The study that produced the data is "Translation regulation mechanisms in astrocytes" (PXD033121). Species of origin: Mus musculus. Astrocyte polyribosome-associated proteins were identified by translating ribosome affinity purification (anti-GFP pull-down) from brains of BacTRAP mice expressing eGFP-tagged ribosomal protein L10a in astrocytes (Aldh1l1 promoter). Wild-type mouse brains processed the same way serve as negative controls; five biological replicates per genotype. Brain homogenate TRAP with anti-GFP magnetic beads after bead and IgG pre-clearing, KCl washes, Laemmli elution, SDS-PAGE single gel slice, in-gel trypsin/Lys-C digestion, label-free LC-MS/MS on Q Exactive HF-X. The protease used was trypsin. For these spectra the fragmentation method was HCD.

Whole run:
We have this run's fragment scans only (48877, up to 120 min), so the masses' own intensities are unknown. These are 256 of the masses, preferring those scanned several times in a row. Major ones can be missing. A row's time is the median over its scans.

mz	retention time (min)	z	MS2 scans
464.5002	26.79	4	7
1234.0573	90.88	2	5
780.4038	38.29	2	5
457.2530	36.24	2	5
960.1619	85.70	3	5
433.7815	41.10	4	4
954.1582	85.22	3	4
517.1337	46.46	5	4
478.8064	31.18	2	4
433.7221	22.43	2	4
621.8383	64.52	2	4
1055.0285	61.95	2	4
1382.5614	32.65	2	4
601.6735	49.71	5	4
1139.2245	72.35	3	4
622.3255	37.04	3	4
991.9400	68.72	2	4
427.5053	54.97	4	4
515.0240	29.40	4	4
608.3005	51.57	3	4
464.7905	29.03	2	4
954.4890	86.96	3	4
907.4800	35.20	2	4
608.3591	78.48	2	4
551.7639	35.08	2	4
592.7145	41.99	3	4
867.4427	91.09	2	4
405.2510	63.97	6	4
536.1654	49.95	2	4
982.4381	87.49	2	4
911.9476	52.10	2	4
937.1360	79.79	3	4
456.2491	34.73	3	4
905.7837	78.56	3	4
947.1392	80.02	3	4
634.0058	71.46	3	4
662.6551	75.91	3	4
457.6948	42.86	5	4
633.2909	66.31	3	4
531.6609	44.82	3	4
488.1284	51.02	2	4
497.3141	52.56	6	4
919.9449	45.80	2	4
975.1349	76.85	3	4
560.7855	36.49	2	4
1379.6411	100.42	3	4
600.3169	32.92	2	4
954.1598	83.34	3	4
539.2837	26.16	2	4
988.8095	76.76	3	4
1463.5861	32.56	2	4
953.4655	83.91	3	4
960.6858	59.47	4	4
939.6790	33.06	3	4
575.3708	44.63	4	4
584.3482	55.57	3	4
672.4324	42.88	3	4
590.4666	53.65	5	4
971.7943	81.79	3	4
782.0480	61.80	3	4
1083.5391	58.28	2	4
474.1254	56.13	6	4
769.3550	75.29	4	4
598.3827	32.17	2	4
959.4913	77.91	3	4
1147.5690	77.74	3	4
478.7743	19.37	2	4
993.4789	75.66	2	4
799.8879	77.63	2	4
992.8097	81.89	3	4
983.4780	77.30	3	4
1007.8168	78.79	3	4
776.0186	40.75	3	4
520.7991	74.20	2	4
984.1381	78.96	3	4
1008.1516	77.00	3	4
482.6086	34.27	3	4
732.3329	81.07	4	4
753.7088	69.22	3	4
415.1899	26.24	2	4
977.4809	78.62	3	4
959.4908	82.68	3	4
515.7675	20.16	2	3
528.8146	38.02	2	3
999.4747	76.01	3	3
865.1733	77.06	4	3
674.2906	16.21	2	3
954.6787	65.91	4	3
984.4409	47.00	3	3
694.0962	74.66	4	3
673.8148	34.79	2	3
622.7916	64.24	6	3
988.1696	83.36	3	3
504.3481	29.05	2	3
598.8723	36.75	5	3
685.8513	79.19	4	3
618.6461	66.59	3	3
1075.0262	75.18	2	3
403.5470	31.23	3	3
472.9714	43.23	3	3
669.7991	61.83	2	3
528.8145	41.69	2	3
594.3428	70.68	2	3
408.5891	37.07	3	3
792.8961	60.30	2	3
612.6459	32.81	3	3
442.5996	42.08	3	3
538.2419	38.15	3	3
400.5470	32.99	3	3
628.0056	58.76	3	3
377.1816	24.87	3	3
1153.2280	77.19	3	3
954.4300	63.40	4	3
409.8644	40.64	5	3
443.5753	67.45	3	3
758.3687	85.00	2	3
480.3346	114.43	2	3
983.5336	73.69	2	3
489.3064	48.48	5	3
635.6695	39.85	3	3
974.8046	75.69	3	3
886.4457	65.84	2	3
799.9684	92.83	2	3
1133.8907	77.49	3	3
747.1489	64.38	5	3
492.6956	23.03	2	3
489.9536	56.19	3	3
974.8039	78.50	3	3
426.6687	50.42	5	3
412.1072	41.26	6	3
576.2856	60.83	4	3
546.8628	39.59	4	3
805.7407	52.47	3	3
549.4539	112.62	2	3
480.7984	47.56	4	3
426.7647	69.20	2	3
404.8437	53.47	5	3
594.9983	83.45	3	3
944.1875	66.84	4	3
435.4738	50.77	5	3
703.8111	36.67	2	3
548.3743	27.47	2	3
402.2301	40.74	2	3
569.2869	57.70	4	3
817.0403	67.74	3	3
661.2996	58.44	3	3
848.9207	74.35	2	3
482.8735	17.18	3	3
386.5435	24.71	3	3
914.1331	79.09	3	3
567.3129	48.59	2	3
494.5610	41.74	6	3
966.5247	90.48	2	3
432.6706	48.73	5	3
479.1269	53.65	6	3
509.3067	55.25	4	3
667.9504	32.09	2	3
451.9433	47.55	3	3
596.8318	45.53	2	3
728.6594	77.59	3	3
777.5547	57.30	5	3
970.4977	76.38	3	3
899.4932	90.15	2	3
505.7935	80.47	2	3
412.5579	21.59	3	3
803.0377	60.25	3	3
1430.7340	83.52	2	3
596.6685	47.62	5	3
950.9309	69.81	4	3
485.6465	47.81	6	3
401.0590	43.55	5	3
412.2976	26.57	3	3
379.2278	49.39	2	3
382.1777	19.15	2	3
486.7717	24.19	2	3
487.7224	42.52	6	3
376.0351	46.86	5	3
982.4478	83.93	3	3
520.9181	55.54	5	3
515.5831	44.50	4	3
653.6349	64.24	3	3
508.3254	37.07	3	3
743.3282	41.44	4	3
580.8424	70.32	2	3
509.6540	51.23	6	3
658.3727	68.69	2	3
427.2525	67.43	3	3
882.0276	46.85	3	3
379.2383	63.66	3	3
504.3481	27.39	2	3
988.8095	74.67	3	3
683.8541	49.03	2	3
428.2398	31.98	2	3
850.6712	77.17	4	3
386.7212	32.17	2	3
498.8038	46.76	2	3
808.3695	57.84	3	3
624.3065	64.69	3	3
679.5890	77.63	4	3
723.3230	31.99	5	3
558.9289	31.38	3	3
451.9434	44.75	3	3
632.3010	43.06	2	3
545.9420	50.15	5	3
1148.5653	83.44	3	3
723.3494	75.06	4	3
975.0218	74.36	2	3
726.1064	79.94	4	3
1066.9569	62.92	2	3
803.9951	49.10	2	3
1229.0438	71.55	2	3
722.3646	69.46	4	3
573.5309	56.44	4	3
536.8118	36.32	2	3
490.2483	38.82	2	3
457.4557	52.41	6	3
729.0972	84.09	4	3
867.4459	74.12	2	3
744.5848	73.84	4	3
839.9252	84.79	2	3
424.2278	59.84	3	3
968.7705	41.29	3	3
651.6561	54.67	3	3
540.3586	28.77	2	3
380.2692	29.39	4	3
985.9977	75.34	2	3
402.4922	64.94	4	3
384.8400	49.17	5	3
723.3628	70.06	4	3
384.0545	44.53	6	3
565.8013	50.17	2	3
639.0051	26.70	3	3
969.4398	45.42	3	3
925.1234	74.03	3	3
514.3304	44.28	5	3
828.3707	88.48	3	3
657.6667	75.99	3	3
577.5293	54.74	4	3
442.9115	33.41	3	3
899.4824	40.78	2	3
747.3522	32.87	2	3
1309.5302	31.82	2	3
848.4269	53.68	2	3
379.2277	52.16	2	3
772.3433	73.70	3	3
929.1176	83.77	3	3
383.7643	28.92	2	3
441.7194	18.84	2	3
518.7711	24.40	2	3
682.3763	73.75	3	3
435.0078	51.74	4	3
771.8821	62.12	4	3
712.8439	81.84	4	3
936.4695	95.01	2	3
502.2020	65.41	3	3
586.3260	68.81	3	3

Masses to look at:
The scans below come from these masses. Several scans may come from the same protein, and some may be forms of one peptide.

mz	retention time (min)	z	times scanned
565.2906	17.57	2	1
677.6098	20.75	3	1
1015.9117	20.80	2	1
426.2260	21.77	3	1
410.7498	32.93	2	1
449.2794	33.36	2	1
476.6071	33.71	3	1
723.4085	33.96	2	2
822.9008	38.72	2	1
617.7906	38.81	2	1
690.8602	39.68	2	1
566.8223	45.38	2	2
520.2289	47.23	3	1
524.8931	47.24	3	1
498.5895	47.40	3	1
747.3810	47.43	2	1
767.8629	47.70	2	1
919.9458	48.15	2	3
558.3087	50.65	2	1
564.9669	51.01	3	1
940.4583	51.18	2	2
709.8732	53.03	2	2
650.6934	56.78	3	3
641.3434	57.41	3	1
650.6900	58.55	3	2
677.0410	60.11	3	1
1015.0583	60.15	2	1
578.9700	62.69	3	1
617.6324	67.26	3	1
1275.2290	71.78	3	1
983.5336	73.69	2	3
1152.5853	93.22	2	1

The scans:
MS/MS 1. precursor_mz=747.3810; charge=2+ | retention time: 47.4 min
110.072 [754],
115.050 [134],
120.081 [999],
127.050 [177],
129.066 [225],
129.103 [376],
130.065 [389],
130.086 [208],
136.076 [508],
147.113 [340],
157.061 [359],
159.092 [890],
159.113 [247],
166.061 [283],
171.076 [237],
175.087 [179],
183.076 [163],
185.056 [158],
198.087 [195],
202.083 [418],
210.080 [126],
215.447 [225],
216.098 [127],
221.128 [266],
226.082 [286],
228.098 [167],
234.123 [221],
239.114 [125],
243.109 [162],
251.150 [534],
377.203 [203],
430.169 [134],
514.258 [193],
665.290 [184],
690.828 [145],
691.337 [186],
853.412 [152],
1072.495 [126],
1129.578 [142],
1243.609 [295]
Match: IHNYLTWYQQK [99%]
Peak identities: 110.07 imm H, 129.10 y1-H2O, 130.09 y1-NH3, 136.08 imm Y, 147.11 y1, 159.09 imm W, 251.15 b2, 690.83 y10(2+), 853.41 y6, 1129.58 y8, 1243.61 y9

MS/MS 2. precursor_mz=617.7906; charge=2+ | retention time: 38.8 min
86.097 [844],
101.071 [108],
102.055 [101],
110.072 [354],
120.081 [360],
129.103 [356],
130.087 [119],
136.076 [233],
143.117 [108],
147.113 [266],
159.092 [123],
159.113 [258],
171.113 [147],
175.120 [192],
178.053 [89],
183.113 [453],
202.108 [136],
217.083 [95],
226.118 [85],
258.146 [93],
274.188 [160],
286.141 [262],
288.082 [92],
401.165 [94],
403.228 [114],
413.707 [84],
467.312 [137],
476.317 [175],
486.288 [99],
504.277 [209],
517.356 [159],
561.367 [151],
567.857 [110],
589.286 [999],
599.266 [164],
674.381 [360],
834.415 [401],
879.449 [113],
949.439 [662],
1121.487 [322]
Match: LD(cam)DC(cam)GLTEVR [80%]; alternatively (cam)-LDDC(cam)GLTEVR [10%]
These differ only in where the modification sits.
Peak identities under the best match: 86.10 imm L/I, 102.06 imm E, 175.12 y1, 258.15 a2, 274.19 y2, 286.14 b2, 401.17 b3, 403.23 y3, 504.28 y4, 674.38 y6, 834.42 y7, 949.44 y8, 1121.49 y9

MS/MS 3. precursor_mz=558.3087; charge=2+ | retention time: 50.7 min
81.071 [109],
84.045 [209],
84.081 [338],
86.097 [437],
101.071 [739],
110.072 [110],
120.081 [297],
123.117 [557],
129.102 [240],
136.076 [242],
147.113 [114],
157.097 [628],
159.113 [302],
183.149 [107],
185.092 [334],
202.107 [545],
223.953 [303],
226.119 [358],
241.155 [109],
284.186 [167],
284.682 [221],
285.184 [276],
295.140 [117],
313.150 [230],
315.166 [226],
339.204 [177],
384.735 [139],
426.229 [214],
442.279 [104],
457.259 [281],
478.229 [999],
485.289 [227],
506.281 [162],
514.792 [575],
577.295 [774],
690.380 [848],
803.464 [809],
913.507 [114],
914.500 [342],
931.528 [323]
Match: SPQLLVYN(-nh3)AK [75%]
Peak identities: 84.05 imm Q-NH3, 84.08 imm K-NH3, 86.10 imm L/I, 101.07 imm Q, 129.10 y1-H2O, 136.08 imm Y, 147.11 y1, 157.10 a2, 185.09 b2, 226.12 internal-PQ, 295.14 b3-H2O, 313.15 b3, 315.17 y3, 339.20 internal-PQL, 426.23 b4, 478.23 y4, 506.28 y9-NH3(2+), 514.79 y9(2+), 577.30 y5, 690.38 y6, 803.46 y7, 914.50 y8-NH3, 931.53 y8

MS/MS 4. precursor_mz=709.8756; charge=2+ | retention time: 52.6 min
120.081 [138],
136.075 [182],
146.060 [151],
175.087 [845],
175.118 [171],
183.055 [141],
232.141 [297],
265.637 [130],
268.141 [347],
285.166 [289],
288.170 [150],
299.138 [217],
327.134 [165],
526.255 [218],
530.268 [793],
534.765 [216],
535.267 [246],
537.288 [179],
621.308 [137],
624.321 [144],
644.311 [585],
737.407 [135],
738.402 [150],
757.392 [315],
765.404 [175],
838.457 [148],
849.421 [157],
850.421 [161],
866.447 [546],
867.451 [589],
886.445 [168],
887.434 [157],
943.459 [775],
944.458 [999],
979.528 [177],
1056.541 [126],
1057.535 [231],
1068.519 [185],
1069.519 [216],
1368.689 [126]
Match: YYITIIDAPGHR [75%]; alternatively YYIITIDAPGHR [10%]
The peaks leave doubt about the order of one residue pair.
Peak identities under the best match: 136.08 imm Y, 175.12 y1, 299.14 a2, 327.13 b2, 537.29 y5, 765.40 y7, 979.53 y9

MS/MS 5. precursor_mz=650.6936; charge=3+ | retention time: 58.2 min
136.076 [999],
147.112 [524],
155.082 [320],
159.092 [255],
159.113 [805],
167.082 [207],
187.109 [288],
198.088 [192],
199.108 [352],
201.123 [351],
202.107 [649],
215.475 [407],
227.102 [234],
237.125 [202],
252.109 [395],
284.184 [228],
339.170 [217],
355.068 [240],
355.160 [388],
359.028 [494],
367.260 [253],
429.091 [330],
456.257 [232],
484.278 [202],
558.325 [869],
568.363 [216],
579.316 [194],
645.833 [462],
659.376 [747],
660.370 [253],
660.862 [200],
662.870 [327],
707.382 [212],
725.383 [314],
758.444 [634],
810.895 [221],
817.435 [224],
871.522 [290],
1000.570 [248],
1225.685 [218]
Match: QVQLQQPGAELVTPGASVK [40%]
Peak identities: 147.11 y1, 339.17 b3-NH3, 355.16 internal-PGAE, 558.33 y6, 579.32 b5-H2O, 659.38 y7, 707.38 b6-H2O, 725.38 b6, 758.44 y8, 871.52 y9, 1000.57 y10, 1225.69 y13

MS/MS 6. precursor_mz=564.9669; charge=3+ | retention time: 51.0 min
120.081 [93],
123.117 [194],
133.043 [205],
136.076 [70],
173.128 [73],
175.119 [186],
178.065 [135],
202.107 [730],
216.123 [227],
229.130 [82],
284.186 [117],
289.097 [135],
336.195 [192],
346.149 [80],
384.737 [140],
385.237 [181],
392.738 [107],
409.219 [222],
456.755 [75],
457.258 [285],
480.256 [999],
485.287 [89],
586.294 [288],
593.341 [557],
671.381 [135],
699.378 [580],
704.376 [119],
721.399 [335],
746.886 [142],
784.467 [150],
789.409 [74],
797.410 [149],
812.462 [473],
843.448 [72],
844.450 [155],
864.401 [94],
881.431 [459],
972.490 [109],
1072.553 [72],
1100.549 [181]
Match: VTNRDIIC(cam)QIAYAR [99%]
Peak identities: 133.04 imm C(cam), 136.08 imm Y, 173.13 a2, 175.12 y1, 229.13 y2-NH3, 289.10 internal-C(cam)Q, 409.22 y3, 480.26 y4, 586.29 b5, 593.34 y5, 671.38 a6, 699.38 b6, 704.38 y6-NH3, 721.40 y6, 746.89 y12(2+), 784.47 a7, 797.41 y13(2+), 812.46 b7, 864.40 y7-NH3, 881.43 y7, 972.49 b8, 1072.55 a9, 1100.55 b9

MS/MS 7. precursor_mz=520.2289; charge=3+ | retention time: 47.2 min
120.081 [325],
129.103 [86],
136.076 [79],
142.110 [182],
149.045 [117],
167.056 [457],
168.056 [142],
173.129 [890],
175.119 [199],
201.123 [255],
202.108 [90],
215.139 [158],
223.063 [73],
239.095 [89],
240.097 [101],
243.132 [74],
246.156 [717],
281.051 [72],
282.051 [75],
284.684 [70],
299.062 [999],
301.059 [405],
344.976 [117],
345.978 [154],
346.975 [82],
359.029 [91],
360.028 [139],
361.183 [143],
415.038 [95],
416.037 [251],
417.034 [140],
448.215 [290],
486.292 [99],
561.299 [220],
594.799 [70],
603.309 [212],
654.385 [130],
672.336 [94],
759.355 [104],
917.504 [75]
Match: SLDIQC(cam)EQLSDAR with an aluminium ion in place of three protons (+23.958 Da) (unlocalised) [90%]
Peak identities: 173.13 a2, 175.12 y1, 201.12 b2, 246.16 y2, 361.18 y3, 448.22 y4, 561.30 y5, 672.34 y6-NH3

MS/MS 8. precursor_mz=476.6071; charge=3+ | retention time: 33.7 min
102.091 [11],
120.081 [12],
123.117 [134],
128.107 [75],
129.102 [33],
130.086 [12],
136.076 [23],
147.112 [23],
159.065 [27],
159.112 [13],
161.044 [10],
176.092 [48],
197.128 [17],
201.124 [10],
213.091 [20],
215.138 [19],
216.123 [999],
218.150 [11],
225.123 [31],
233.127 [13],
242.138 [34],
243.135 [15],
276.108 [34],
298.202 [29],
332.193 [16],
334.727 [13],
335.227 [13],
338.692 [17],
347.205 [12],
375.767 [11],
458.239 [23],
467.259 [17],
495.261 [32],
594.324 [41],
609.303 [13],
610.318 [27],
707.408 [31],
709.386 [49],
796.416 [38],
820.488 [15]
Match: QGKS(-h2o)PQLLVYNAK [35%]
Peak identities: 129.10 y1-H2O, 130.09 y1-NH3, 136.08 imm Y, 147.11 y1, 201.12 y2-NH3, 218.15 y2, 332.19 y3, 594.32 y5, 707.41 y6, 820.49 y7

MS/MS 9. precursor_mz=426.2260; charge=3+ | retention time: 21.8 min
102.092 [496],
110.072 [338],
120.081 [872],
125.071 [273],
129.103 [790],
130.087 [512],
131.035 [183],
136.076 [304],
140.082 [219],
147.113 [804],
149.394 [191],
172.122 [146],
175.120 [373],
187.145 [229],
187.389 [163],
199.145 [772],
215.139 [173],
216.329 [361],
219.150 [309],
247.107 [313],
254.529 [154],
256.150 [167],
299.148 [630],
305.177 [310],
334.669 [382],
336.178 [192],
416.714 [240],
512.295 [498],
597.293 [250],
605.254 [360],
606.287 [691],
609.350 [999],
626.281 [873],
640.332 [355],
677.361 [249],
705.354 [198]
Match: (ac)-RHFNAPSHIR [75%]
Peak identities: 110.07 imm H, 120.08 imm F, 175.12 y1, 299.15 b4(2+), 305.18 y5(2+), 334.67 b5(2+), 336.18 b2, 512.30 y4, 597.29 b4, 609.35 y5

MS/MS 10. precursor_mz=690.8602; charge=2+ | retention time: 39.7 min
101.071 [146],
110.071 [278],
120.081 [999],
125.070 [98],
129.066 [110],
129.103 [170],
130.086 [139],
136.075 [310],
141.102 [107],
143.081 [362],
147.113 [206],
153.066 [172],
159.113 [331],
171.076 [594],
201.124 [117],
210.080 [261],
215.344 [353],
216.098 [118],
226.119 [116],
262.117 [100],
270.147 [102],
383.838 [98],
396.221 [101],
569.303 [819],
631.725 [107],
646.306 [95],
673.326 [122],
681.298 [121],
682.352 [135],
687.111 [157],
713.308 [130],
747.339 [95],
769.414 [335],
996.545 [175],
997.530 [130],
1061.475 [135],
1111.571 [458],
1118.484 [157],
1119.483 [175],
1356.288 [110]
Match: (ac)-GAVDGGLSIPHSTK [30%]
Peak identities: 110.07 imm H, 129.10 y1-H2O, 130.09 y1-NH3, 143.08 a2, 147.11 y1, 153.07 b2-H2O, 171.08 b2, 201.12 internal-LS, 270.15 b3, 569.30 y5, 769.41 y7, 996.55 y10, 1111.57 y11

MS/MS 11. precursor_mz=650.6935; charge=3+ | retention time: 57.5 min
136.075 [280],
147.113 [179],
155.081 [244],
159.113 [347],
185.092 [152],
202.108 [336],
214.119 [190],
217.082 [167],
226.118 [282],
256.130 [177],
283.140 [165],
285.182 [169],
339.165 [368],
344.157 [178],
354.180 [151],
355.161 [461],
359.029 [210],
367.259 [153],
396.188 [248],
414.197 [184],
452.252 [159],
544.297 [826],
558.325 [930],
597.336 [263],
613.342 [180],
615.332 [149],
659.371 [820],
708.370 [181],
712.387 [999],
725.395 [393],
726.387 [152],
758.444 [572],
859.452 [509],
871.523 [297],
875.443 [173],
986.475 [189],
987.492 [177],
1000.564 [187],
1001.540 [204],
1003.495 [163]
Match: QVQLQQPGAELVTPGASVK [40%]
Peak identities: 147.11 y1, 226.12 internal-PGA, 256.13 internal-TPG, 283.14 internal-QPG, 339.17 b3-NH3, 354.18 internal-QQP, 355.16 internal-PGAE, 452.25 b4-NH3, 558.33 y6, 597.34 b5, 613.34 y13(2+), 659.37 y7, 708.37 b6-NH3, 725.40 b6, 758.44 y8, 871.52 y9, 1000.56 y10

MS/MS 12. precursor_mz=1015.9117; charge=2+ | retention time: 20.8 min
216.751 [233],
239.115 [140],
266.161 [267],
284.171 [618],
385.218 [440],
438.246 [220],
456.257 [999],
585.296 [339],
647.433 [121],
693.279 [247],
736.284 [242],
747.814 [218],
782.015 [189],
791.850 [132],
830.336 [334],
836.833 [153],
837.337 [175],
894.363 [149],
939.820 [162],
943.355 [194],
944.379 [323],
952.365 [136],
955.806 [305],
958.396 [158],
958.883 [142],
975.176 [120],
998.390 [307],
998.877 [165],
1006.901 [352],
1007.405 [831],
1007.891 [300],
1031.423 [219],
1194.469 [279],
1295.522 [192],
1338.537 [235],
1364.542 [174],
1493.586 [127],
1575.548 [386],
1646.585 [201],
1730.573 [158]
Match: DEYERHNSYTC(triox)EATHK [90%]
Peak identities: 239.12 internal-TH, 266.16 y2-H2O, 284.17 y2, 385.22 y3, 438.25 y4-H2O, 456.26 y4, 585.30 y5, 693.28 b5, 736.28 y6, 747.81 y12(2+), 830.34 b6, 837.34 y7, 944.38 b7, 958.40 y15(2+), 1006.90 p-H2O(2+), 1007.41 p-NH3(2+), 1031.42 b8, 1194.47 b9, 1295.52 b10, 1338.54 y11, 1575.55 b12, 1646.59 b13

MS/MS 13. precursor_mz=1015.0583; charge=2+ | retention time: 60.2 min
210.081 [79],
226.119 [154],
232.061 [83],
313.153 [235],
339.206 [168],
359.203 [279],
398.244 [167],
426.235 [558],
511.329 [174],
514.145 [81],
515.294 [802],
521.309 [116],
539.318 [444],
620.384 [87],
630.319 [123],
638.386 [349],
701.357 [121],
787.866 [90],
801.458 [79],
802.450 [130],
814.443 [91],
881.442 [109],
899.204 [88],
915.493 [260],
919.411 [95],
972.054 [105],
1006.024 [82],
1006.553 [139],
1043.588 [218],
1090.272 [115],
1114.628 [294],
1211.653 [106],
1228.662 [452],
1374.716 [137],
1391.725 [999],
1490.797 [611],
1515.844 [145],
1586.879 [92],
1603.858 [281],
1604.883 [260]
Match: SPQLLVYNAKTLADGVPSR [99%]
Peak identities: 226.12 internal-PQ, 313.15 b3, 359.20 y3, 426.24 b4, 515.29 y5, 521.31 b5-H2O, 539.32 b5, 620.38 b6-H2O, 630.32 y6, 638.39 b6, 701.36 y7, 801.46 b7, 802.45 y15(2+), 814.44 y8, 915.49 b8, 1006.55 p-NH3(2+), 1043.59 y10, 1114.63 b10, 1211.65 y12-NH3, 1228.66 y12, 1374.72 y13-NH3, 1391.73 y13, 1490.80 y14

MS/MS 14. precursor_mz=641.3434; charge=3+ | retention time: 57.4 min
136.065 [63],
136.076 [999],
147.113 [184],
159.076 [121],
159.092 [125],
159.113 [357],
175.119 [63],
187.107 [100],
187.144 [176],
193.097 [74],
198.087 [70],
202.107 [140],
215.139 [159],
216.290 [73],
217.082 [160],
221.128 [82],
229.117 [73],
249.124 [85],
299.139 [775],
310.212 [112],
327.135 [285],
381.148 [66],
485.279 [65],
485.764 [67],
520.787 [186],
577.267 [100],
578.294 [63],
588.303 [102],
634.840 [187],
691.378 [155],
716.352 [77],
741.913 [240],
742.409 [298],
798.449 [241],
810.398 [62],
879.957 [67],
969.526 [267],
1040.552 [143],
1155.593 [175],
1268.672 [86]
Match: YYITIIDAPGHRDFIK [99%]
Peak identities: 136.08 imm Y, 147.11 y1, 187.14 internal-IT-CO, 215.14 internal-IT, 229.12 internal-ID, 299.14 a2, 327.14 b2, 520.79 y9(2+), 578.29 y10(2+), 634.84 y11(2+), 691.38 y12(2+), 741.91 y13(2+), 742.41 y13(2+) M+1, 798.45 y14(2+), 879.96 b15-NH3(2+), 969.53 y8, 1040.55 y9, 1155.59 y10, 1268.67 y11

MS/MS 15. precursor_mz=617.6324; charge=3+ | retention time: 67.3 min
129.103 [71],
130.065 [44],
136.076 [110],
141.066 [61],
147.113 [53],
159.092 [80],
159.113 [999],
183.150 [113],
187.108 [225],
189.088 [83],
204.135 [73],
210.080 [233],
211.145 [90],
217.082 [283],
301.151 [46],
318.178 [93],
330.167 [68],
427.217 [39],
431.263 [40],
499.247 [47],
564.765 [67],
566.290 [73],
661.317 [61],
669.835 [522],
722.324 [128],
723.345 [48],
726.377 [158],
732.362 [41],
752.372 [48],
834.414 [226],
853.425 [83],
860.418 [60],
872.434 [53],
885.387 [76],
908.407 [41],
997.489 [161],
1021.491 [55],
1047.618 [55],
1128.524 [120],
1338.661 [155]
Match: (fo)-ASGNIHNYLTWYQQK [25%]; alternatively AS(fo)GNIHNYLTWYQQK [5%]
These differ only in where the modification sits.
Peak identities under the best match: 129.10 y1-H2O, 136.08 imm Y, 147.11 y1, 159.09 imm W, 427.22 y6(2+), 566.29 y4, 722.32 b7, 752.37 y5, 853.43 y6, 885.39 b8

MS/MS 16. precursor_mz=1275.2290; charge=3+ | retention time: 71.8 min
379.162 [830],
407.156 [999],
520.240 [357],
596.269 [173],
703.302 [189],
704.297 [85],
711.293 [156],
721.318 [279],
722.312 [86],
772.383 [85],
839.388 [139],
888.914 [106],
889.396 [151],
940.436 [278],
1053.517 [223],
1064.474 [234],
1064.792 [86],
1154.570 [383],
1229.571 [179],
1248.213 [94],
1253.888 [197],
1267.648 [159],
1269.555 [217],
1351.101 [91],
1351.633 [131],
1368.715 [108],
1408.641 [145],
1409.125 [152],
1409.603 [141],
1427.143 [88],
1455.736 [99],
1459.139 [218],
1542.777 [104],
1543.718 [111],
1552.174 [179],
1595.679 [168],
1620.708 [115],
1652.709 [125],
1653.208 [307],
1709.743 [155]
Match: ILPGNMRDNFWEM(ox)GDTGPC(cam)GPC(cam)SEIHYDRIGGR [25%]; alternatively (fo)-ILPGNM(ox)KDNFWEMGDTGPC(cam)GPC(cam)SEIHYDRIGGR [10%]; alternatively (fo)-ILPGNMKDNFWEM(ox)GDTGPC(cam)GPC(cam)SEIHYDRIGGR [5%]; alternatively (fo)-ILP(ox)GNMKDNFWEMGDTGPC(cam)GPC(cam)SEIHYDRIGGR [5%]
Peak identities under the best match: 839.39 b14(2+), 888.91 y15(2+), 1269.56 p-NH3(3+), 1620.71 b13

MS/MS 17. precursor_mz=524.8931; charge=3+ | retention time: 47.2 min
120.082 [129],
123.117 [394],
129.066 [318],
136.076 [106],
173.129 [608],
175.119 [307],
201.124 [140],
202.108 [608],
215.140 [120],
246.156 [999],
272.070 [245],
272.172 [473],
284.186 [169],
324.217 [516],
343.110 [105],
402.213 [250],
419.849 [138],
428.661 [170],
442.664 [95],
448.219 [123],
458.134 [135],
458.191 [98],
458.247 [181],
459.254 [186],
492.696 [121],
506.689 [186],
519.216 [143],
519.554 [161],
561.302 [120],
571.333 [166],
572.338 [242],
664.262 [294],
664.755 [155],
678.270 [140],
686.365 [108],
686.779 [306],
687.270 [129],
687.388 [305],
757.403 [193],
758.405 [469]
Match: SLDIQC(cam)EQLSDAR and a calcium ion in place of two protons (+37.947 Da), position not fixed by the fragments [40%]
Peak identities: 173.13 a2, 175.12 y1, 201.12 b2, 246.16 y2, 419.85 y10(3+), 448.22 y4, 458.19 y11(3+), 519.22 p-NH3(3+), 519.55 p-NH3(3+) M+1, 561.30 y5, 678.27 y11-NH3(2+), 686.78 y11(2+)

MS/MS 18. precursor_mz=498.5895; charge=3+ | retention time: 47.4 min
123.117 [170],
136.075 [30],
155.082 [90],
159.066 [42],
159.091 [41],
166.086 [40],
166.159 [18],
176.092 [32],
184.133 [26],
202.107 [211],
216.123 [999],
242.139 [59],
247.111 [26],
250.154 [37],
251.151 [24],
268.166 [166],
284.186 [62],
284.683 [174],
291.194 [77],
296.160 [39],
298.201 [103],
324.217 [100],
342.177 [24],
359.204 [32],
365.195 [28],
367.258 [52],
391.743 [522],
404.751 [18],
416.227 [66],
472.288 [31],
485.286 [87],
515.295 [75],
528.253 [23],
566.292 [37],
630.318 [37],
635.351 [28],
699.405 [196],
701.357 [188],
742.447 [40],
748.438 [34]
Match: IHNYLTWYQQK [40%]
Peak identities: 136.08 imm Y, 159.09 imm W, 251.15 b2, 365.20 b3, 528.25 b4, 566.29 y4

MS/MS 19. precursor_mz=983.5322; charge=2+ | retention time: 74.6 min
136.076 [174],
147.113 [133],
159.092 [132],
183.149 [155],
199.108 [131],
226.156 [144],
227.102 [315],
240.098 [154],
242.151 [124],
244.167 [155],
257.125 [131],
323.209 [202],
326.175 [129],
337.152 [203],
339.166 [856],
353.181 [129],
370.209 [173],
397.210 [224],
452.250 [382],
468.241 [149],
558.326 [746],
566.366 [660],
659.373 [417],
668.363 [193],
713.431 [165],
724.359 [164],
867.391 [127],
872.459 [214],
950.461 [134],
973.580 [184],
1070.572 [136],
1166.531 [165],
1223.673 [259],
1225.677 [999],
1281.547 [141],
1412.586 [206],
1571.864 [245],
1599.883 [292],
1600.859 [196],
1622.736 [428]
Match: QVQLQQSGPELVTPGASVK [40%]
Peak identities: 147.11 y1, 339.17 b3-NH3, 370.21 internal-QLQ, 397.21 internal-GPEL, 452.25 b4-NH3, 558.33 y6, 659.37 y7, 1223.67 y13-H2O

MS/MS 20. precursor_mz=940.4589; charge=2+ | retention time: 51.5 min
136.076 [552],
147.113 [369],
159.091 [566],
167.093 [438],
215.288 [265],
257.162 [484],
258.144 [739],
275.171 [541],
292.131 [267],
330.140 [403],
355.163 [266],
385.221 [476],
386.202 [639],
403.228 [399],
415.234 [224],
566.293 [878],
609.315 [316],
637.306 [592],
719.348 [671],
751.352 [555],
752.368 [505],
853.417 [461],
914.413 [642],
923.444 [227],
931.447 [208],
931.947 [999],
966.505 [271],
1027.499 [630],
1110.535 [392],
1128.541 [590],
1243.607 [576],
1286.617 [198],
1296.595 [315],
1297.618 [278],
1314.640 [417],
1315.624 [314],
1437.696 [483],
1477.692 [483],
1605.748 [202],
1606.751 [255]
Against scan 1, this peptide measures about 386.16 Da heavier. Recurring here: that scan's y1, y6 and y9. Moved by the same mass: scan 1's b2 to 637.31 (b6 here).
Match: ASGNIH(cam)NYLTWYQQK [90%]
Peak identities: 136.08 imm Y, 147.11 y1, 159.09 imm W, 257.16 y2-H2O, 258.14 y2-NH3, 275.17 y2, 292.13 internal-YQ, 330.14 b4, 385.22 y3-H2O, 386.20 y3-NH3, 403.23 y3, 566.29 y4, 637.31 b6, 719.35 y10(2+), 751.35 b7, 752.37 y5, 853.42 y6, 914.41 b8, 931.45 p-H2O(2+), 931.95 p-NH3(2+), 966.51 y7, 1027.50 b9, 1110.54 b10-H2O, 1128.54 b10, 1243.61 y9, 1296.60 b11-H2O, 1297.62 b11-NH3, 1314.64 b11, 1437.70 y10, 1477.69 b12, 1605.75 b13, 1606.75 b13 M+1

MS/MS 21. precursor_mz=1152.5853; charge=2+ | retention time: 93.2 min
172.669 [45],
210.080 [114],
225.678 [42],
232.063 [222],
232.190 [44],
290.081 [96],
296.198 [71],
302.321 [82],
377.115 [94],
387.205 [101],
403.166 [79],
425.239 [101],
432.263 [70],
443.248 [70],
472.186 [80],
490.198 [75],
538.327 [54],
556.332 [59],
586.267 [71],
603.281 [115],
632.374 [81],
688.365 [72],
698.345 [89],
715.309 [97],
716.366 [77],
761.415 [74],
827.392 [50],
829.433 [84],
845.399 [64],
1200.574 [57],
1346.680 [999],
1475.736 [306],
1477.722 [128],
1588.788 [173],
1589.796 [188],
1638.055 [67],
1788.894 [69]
Match: LLC(cam)ESLLEP(ox)GC(cam)QLESLWIK [30%]; alternatively LLC(cam)ESLLEPGC(cam)QLESLW(ox)IK [5%]
These differ only in where the modification sits.
Peak identities under the best match: 290.08 internal-C(cam)E, 377.12 internal-C(cam)ES, 387.21 b3, 403.17 internal-LC(cam)E, 443.25 internal-ESLL, 490.20 internal-LC(cam)ES, 603.28 b5, 688.37 a6, 698.35 b6-H2O, 716.37 b6, 829.43 b7, 1346.68 y11, 1475.74 y12, 1588.79 y13, 1589.80 y13 M+1, 1788.89 y15

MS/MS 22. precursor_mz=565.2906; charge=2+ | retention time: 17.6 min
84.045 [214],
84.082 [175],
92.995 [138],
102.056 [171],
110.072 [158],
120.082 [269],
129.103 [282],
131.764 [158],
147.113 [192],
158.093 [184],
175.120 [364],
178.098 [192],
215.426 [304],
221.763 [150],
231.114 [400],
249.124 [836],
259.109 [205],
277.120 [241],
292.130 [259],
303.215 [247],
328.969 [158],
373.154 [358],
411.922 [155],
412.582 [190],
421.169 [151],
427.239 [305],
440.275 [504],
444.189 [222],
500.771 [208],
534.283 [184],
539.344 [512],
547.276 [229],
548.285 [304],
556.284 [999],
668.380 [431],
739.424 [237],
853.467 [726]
Match: EFNAEVHRK [99%]
Peak identities: 84.05 imm E-H2O, 84.08 imm K-NH3, 102.06 a1, 110.07 imm H, 120.08 imm F, 129.10 y1-H2O, 147.11 y1, 249.12 a2, 259.11 b2-H2O, 277.12 b2, 303.22 y2, 373.15 b3-H2O, 427.24 y7(2+), 440.28 y3, 444.19 b4-H2O, 500.77 y8(2+), 539.34 y4, 556.28 p-H2O(2+), 668.38 y5, 739.42 y6, 853.47 y7

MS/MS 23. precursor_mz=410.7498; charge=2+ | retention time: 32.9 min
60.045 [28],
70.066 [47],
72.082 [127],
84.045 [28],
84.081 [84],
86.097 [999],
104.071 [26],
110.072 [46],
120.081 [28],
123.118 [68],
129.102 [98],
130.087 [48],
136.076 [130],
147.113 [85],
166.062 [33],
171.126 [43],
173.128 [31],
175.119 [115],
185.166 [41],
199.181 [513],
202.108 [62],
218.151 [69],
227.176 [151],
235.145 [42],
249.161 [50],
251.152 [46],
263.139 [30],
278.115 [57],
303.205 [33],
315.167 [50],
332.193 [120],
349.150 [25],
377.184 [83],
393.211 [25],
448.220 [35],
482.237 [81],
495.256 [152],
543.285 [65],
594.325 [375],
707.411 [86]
Match: LLVYNAK [99%]
Peak identities: 72.08 imm V, 84.08 imm K-NH3, 86.10 imm L/I, 129.10 y1-H2O, 130.09 y1-NH3, 136.08 imm Y, 147.11 y1, 199.18 a2, 218.15 y2, 227.18 b2, 235.15 internal-VY-CO, 263.14 internal-VY, 278.12 internal-YN, 315.17 y3-NH3, 332.19 y3, 349.15 internal-YNA, 377.18 internal-VYN, 448.22 internal-VYNA, 495.26 y4, 594.33 y5, 707.41 y6

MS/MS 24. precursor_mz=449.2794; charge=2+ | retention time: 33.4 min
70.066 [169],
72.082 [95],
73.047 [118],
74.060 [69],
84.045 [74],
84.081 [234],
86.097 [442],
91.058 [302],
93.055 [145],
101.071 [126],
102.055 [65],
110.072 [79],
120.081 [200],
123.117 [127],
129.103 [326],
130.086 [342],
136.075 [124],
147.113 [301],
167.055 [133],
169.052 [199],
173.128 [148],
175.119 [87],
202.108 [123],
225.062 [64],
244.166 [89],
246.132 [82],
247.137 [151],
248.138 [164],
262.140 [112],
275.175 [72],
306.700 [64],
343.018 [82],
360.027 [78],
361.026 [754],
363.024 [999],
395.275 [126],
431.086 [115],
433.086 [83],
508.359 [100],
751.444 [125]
Match: (+26)-RLVIQDK [75%]
Peak identities: 72.08 imm V, 84.05 imm Q-NH3, 84.08 imm K-NH3, 86.10 imm L/I, 101.07 imm Q, 129.10 y1-H2O, 130.09 y1-NH3, 147.11 y1, 262.14 y2, 395.28 b3, 508.36 b4, 751.44 b6

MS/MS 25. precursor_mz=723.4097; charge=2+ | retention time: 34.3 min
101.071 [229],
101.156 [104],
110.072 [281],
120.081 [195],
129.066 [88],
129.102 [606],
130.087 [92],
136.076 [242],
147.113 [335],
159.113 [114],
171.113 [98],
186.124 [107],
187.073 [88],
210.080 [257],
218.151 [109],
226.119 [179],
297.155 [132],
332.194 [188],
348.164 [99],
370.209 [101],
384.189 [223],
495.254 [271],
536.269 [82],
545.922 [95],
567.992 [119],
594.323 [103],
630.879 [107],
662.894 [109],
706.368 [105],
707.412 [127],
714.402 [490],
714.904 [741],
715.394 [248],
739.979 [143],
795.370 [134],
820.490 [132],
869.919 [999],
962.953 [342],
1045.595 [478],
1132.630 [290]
Against scan 23, the neutral mass is about 625.32 Da heavier. The peaks in common include that scan's y1, y2, y3, y4, y5 and y6.
Match: QGKSPQLLVYNAK [99%]
Peak identities: 101.07 a1, 129.10 y1-H2O, 130.09 y1-NH3, 136.08 imm Y, 147.11 y1, 186.12 internal-GK, 218.15 y2, 226.12 internal-PQ, 297.16 b3-NH3, 332.19 y3, 370.21 b7(2+), 384.19 b4-NH3, 495.25 y4, 594.32 y5, 630.88 y11(2+), 707.41 y6, 714.40 p-H2O(2+), 714.90 p-NH3(2+), 820.49 y7, 1045.60 y9, 1132.63 y10

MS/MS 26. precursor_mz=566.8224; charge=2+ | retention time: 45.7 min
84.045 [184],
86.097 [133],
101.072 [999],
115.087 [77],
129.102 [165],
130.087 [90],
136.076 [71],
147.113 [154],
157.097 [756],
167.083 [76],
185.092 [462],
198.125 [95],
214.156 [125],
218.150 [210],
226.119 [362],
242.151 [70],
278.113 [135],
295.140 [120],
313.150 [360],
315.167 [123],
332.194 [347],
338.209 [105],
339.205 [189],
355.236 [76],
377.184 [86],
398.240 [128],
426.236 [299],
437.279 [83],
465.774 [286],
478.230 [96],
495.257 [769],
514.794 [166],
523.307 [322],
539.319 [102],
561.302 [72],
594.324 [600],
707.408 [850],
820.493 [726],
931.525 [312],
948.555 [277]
Against scan 23, this peptide measures about 312.15 Da heavier. The peaks in common include that scan's y1, y2, y3, y4, y5 and y6. Shifted by that mass: scan 23's b2 to 539.32 (b5 here).
Match: SPQLLVYNAK [99%]
Peak identities: 84.05 imm Q-NH3, 86.10 imm L/I, 101.07 imm Q, 129.10 y1-H2O, 130.09 y1-NH3, 136.08 imm Y, 147.11 y1, 157.10 a2, 167.08 b2-H2O, 185.09 b2, 198.13 internal-PQ-CO, 214.16 internal-QL-CO, 218.15 y2, 226.12 internal-PQ, 242.15 internal-QL, 278.11 internal-YN, 295.14 b3-H2O, 313.15 b3, 315.17 y3-NH3, 332.19 y3, 339.21 internal-PQL, 355.24 internal-QLL, 377.18 internal-VYN, 398.24 a4, 426.24 b4, 478.23 y4-NH3, 495.26 y4, 514.79 y9-NH3(2+), 523.31 y9(2+), 539.32 b5, 594.32 y5, 707.41 y6, 820.49 y7, 931.53 y8-NH3, 948.56 y8

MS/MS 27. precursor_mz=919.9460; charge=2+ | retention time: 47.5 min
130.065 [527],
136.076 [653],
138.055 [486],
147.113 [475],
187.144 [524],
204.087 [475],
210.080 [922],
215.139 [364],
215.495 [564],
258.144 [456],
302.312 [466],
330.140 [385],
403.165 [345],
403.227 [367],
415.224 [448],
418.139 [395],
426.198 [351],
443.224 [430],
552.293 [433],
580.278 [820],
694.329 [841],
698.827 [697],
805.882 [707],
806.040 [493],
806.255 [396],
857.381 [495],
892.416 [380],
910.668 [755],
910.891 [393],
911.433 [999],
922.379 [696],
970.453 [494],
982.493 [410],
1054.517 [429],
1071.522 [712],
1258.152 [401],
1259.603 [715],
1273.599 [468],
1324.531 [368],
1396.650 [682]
Compared with scan 20, the neutral mass is about 41.03 Da lighter. Shared peaks include scan 20's b4, y1 and y3. Moved by the same mass, divided by the ion's charge: that scan's b11 to 1273.60, y10 to 1396.65, y10(2+) to 698.83.
Match: ASGNIHNYLTW(ox)YQQK [90%]
Peak identities: 136.08 imm Y, 147.11 y1, 187.14 internal-LT-CO, 215.14 internal-LT, 258.14 y2-NH3, 330.14 b4, 403.23 y3, 426.20 b5-NH3, 443.22 b5, 580.28 b6, 694.33 b7, 698.83 y10(2+), 857.38 b8, 911.43 p-NH3(2+), 982.49 y7, 1071.52 b10, 1259.60 y9, 1273.60 b11, 1396.65 y10

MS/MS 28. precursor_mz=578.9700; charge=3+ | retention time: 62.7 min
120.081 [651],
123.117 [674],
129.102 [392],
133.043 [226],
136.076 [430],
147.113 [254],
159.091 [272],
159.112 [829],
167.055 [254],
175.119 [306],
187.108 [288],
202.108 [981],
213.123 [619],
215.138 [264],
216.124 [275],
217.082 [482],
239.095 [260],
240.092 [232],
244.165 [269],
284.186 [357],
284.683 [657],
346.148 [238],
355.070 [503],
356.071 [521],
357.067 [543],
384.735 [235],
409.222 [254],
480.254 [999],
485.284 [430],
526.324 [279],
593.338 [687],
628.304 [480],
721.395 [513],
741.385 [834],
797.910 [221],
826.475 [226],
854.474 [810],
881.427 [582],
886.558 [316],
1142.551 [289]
Against scan 6, this peptide measures about 42.01 Da heavier. Recurring here: scan 6's y1, y3, y4, y5, y6 and y7. Shifted by that mass: scan 6's b5 to 628.30, b6 to 741.39, b7 to 854.47, b9 to 1142.55.
Match: (ac)-VTNRDIIC(cam)QIAYAR [75%]
Peak identities: 133.04 imm C(cam), 136.08 imm Y, 175.12 y1, 215.14 a2, 409.22 y3, 480.25 y4, 593.34 y5, 628.30 b5, 721.40 y6, 741.39 b6, 826.48 a7, 854.47 b7, 881.43 y7, 1142.55 b9

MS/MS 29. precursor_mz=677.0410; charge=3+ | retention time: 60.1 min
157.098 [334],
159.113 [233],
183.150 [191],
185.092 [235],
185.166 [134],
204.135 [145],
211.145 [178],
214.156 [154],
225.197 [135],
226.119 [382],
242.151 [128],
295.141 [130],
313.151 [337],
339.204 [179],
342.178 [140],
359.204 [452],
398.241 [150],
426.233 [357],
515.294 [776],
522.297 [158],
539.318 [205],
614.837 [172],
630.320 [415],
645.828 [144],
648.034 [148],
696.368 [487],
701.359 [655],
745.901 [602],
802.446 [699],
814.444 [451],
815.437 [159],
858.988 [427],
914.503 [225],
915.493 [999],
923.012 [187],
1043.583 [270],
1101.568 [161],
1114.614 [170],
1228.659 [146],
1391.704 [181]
Same neutral mass as scan 13, at another charge and at about the same time. Recurring here: scan 13's y3, y5, y6, y7, y8, y10, y12 and y15(2+).
Match: SPQLLVYNAKTLADGVPSR [99%]
Peak identities: 157.10 a2, 185.09 b2, 214.16 internal-QL-CO, 226.12 internal-PQ, 242.15 internal-QL, 295.14 b3-H2O, 313.15 b3, 339.20 internal-PQL, 342.18 y3-NH3, 359.20 y3, 398.24 a4, 426.23 b4, 515.29 y5, 522.30 y10(2+), 539.32 b5, 614.84 y12(2+), 630.32 y6, 648.03 y18(3+), 696.37 y13(2+), 701.36 y7, 745.90 y14(2+), 802.45 y15(2+), 814.44 y8, 858.99 y16(2+), 914.50 y17-NH3(2+), 915.49 b8, 923.01 y17(2+), 1043.58 y10, 1114.61 b10, 1228.66 y12

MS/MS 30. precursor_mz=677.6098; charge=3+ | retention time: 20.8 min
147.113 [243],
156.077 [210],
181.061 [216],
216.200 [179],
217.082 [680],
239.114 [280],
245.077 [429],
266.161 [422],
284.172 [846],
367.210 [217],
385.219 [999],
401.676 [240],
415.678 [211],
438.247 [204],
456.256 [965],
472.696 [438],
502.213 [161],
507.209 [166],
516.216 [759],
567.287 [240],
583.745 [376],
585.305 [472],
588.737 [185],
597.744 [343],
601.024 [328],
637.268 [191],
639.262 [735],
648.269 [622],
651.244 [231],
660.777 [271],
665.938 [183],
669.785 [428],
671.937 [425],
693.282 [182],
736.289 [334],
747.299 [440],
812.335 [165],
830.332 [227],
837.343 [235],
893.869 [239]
The same neutral mass as scan 12, at another charge and at about the same time. Recurring here: scan 12's b5, b6, y2, y3, y4, y5, y6 and y7.
Match: DEYERHNSYTC(triox)EATHK [90%]
Peak identities: 147.11 y1, 217.08 a2, 239.11 internal-TH, 245.08 b2, 266.16 y2-H2O, 284.17 y2, 367.21 y3-H2O, 385.22 y3, 415.68 b6(2+), 438.25 y4-H2O, 456.26 y4, 472.70 b7(2+), 507.21 b8-H2O(2+), 516.22 b8(2+), 567.29 y5-H2O, 585.31 y5, 588.74 b9-H2O(2+), 597.74 b9(2+), 639.26 b10-H2O(2+), 648.27 b10(2+), 660.78 y11-H2O(2+), 671.94 p-NH3(3+), 693.28 b5, 736.29 y6, 812.34 y13(2+), 830.33 b6, 837.34 y7, 893.87 y14(2+)

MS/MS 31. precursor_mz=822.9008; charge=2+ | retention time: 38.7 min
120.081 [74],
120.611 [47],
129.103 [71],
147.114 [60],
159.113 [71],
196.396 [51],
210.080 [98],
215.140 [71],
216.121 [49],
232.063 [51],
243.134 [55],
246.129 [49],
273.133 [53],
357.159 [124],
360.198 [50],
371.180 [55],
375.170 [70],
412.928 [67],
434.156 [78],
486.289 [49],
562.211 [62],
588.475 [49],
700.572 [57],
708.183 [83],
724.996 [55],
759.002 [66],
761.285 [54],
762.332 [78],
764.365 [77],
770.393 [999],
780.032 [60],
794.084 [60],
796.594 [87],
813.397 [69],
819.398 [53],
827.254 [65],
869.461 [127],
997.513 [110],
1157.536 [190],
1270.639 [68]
Match: ITC(cam)LC(cam)QVPQNAANR [99%]
Peak identities: 215.14 b2, 357.16 b3-H2O, 360.20 y3, 375.17 b3, 434.16 internal-C(cam)LC(cam), 562.21 internal-C(cam)LC(cam)Q, 770.39 y7, 869.46 y8, 997.51 y9, 1157.54 y10, 1270.64 y11

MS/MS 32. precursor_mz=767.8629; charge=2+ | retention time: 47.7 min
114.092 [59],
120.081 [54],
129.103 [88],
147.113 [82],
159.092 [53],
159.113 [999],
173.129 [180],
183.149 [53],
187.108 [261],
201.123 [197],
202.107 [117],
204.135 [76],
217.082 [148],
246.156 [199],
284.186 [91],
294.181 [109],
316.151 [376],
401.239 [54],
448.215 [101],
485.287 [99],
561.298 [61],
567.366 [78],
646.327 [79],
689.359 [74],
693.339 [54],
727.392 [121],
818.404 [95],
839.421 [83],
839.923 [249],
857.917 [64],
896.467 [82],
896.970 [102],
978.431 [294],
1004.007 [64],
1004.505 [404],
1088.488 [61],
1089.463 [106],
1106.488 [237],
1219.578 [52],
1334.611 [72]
Compared with scan 7, this peptide measures about 23.95 Da lighter. The peaks in common include that scan's b2, y2, y4 and y5.
Match: SLDIQC(cam)EQLSDAR [99%]
Peak identities: 173.13 a2, 201.12 b2, 246.16 y2, 316.15 b3, 448.22 y4, 561.30 y5, 689.36 y6, 818.40 y7, 978.43 y8, 1088.49 y9-H2O, 1089.46 y9-NH3, 1106.49 y9, 1219.58 y10, 1334.61 y11

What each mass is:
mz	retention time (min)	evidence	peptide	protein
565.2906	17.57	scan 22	EFNAEVHRK	Rpl5
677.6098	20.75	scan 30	DEYERHNSYTC(triox)EATHK	Igk
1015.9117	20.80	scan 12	DEYERHNSYTC(triox)EATHK	Igk
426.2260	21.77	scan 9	(ac)-RHFNAPSHIR (uncertain)	Rpl26, if the peptide is right
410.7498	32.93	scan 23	LLVYNAK	Igk
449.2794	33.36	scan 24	(+26)-RLVIQDK (uncertain)	Rpl5, if the peptide is right
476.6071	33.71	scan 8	QGKS(-h2o)PQLLVYNAK (only a guess)	Igk, if the peptide is right
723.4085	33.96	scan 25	QGKSPQLLVYNAK	Igk
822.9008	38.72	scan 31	ITC(cam)LC(cam)QVPQNAANR	Aars1
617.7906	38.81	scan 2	LD(cam)DC(cam)GLTEVR (site uncertain)	Rnh1
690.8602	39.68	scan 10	(ac)-GAVDGGLSIPHSTK (only a guess)	Rpl5, if the peptide is right
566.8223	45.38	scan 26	SPQLLVYNAK	Igk
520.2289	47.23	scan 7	SLDIQC(cam)EQLSDAR + an aluminium ion in place of three protons (+23.958 Da) (site open)	Rnh1
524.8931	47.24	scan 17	SLDIQC(cam)EQLSDAR plus a calcium ion in place of two protons (+37.947 Da), site not determined (only a guess)	Rnh1, if the peptide is right
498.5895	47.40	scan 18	IHNYLTWYQQK (only a guess)	a variant or close relative of Igk, if the peptide is right
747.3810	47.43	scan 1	IHNYLTWYQQK	a variant or close relative of Igk
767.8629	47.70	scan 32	SLDIQC(cam)EQLSDAR	Rnh1
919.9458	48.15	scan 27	ASGNIHNYLTW(ox)YQQK	a variant or close relative of Igk
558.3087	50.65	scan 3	SPQLLVYN(-nh3)AK (uncertain)	Igk, if the peptide is right
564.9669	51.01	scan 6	VTNRDIIC(cam)QIAYAR	Rpl5
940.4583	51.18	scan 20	ASGNIH(cam)NYLTWYQQK	a variant or close relative of Igk
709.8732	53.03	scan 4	YYITIIDAPGHR (uncertain)	Eef1a2, if the peptide is right
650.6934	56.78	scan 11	QVQLQQPGAELVTPGASVK (only a guess)	-
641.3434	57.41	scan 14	YYITIIDAPGHRDFIK	Eef1a2
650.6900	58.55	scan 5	QVQLQQPGAELVTPGASVK (only a guess)	-
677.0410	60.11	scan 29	SPQLLVYNAKTLADGVPSR	Igk
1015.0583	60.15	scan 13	SPQLLVYNAKTLADGVPSR	Igk
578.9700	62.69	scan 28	(ac)-VTNRDIIC(cam)QIAYAR (uncertain)	Rpl5, if the peptide is right
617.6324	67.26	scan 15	(fo)-ASGNIHNYLTWYQQK (only a guess)	a variant or close relative of Igk, if the peptide is right
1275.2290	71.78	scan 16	ILPGNMRDNFWEM(ox)GDTGPC(cam)GPC(cam)SEIHYDRIGGR (only a guess)	-
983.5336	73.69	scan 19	QVQLQQSGPELVTPGASVK (only a guess)	-
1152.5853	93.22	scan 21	LLC(cam)ESLLEP(ox)GC(cam)QLESLWIK (only a guess)	Rnh1, if the peptide is right

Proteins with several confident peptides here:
- Scans 1, 12, 13, 20, 23, 25, 26, 27, 29 and 30: 7 peptides of Igk protein (Igk, I6L978) or of its close relatives. Scans 3, 8, 15 and 18 may belong here too.
- Scans 2, 7 and 32: 2 peptides of Ribonuclease inhibitor (Rnh1, Q91VI7). These scans cover residues 2-14 and 30-39 of its 456 residues. Scans 17 and 21 may belong here too.
- Scans 6 and 22: 2 peptides of Large ribosomal subunit protein uL18 (Rpl5, P47962). These scans cover residues 55-68 and 189-197 of its 297 residues. Scans 10, 24 and 28 may belong here too.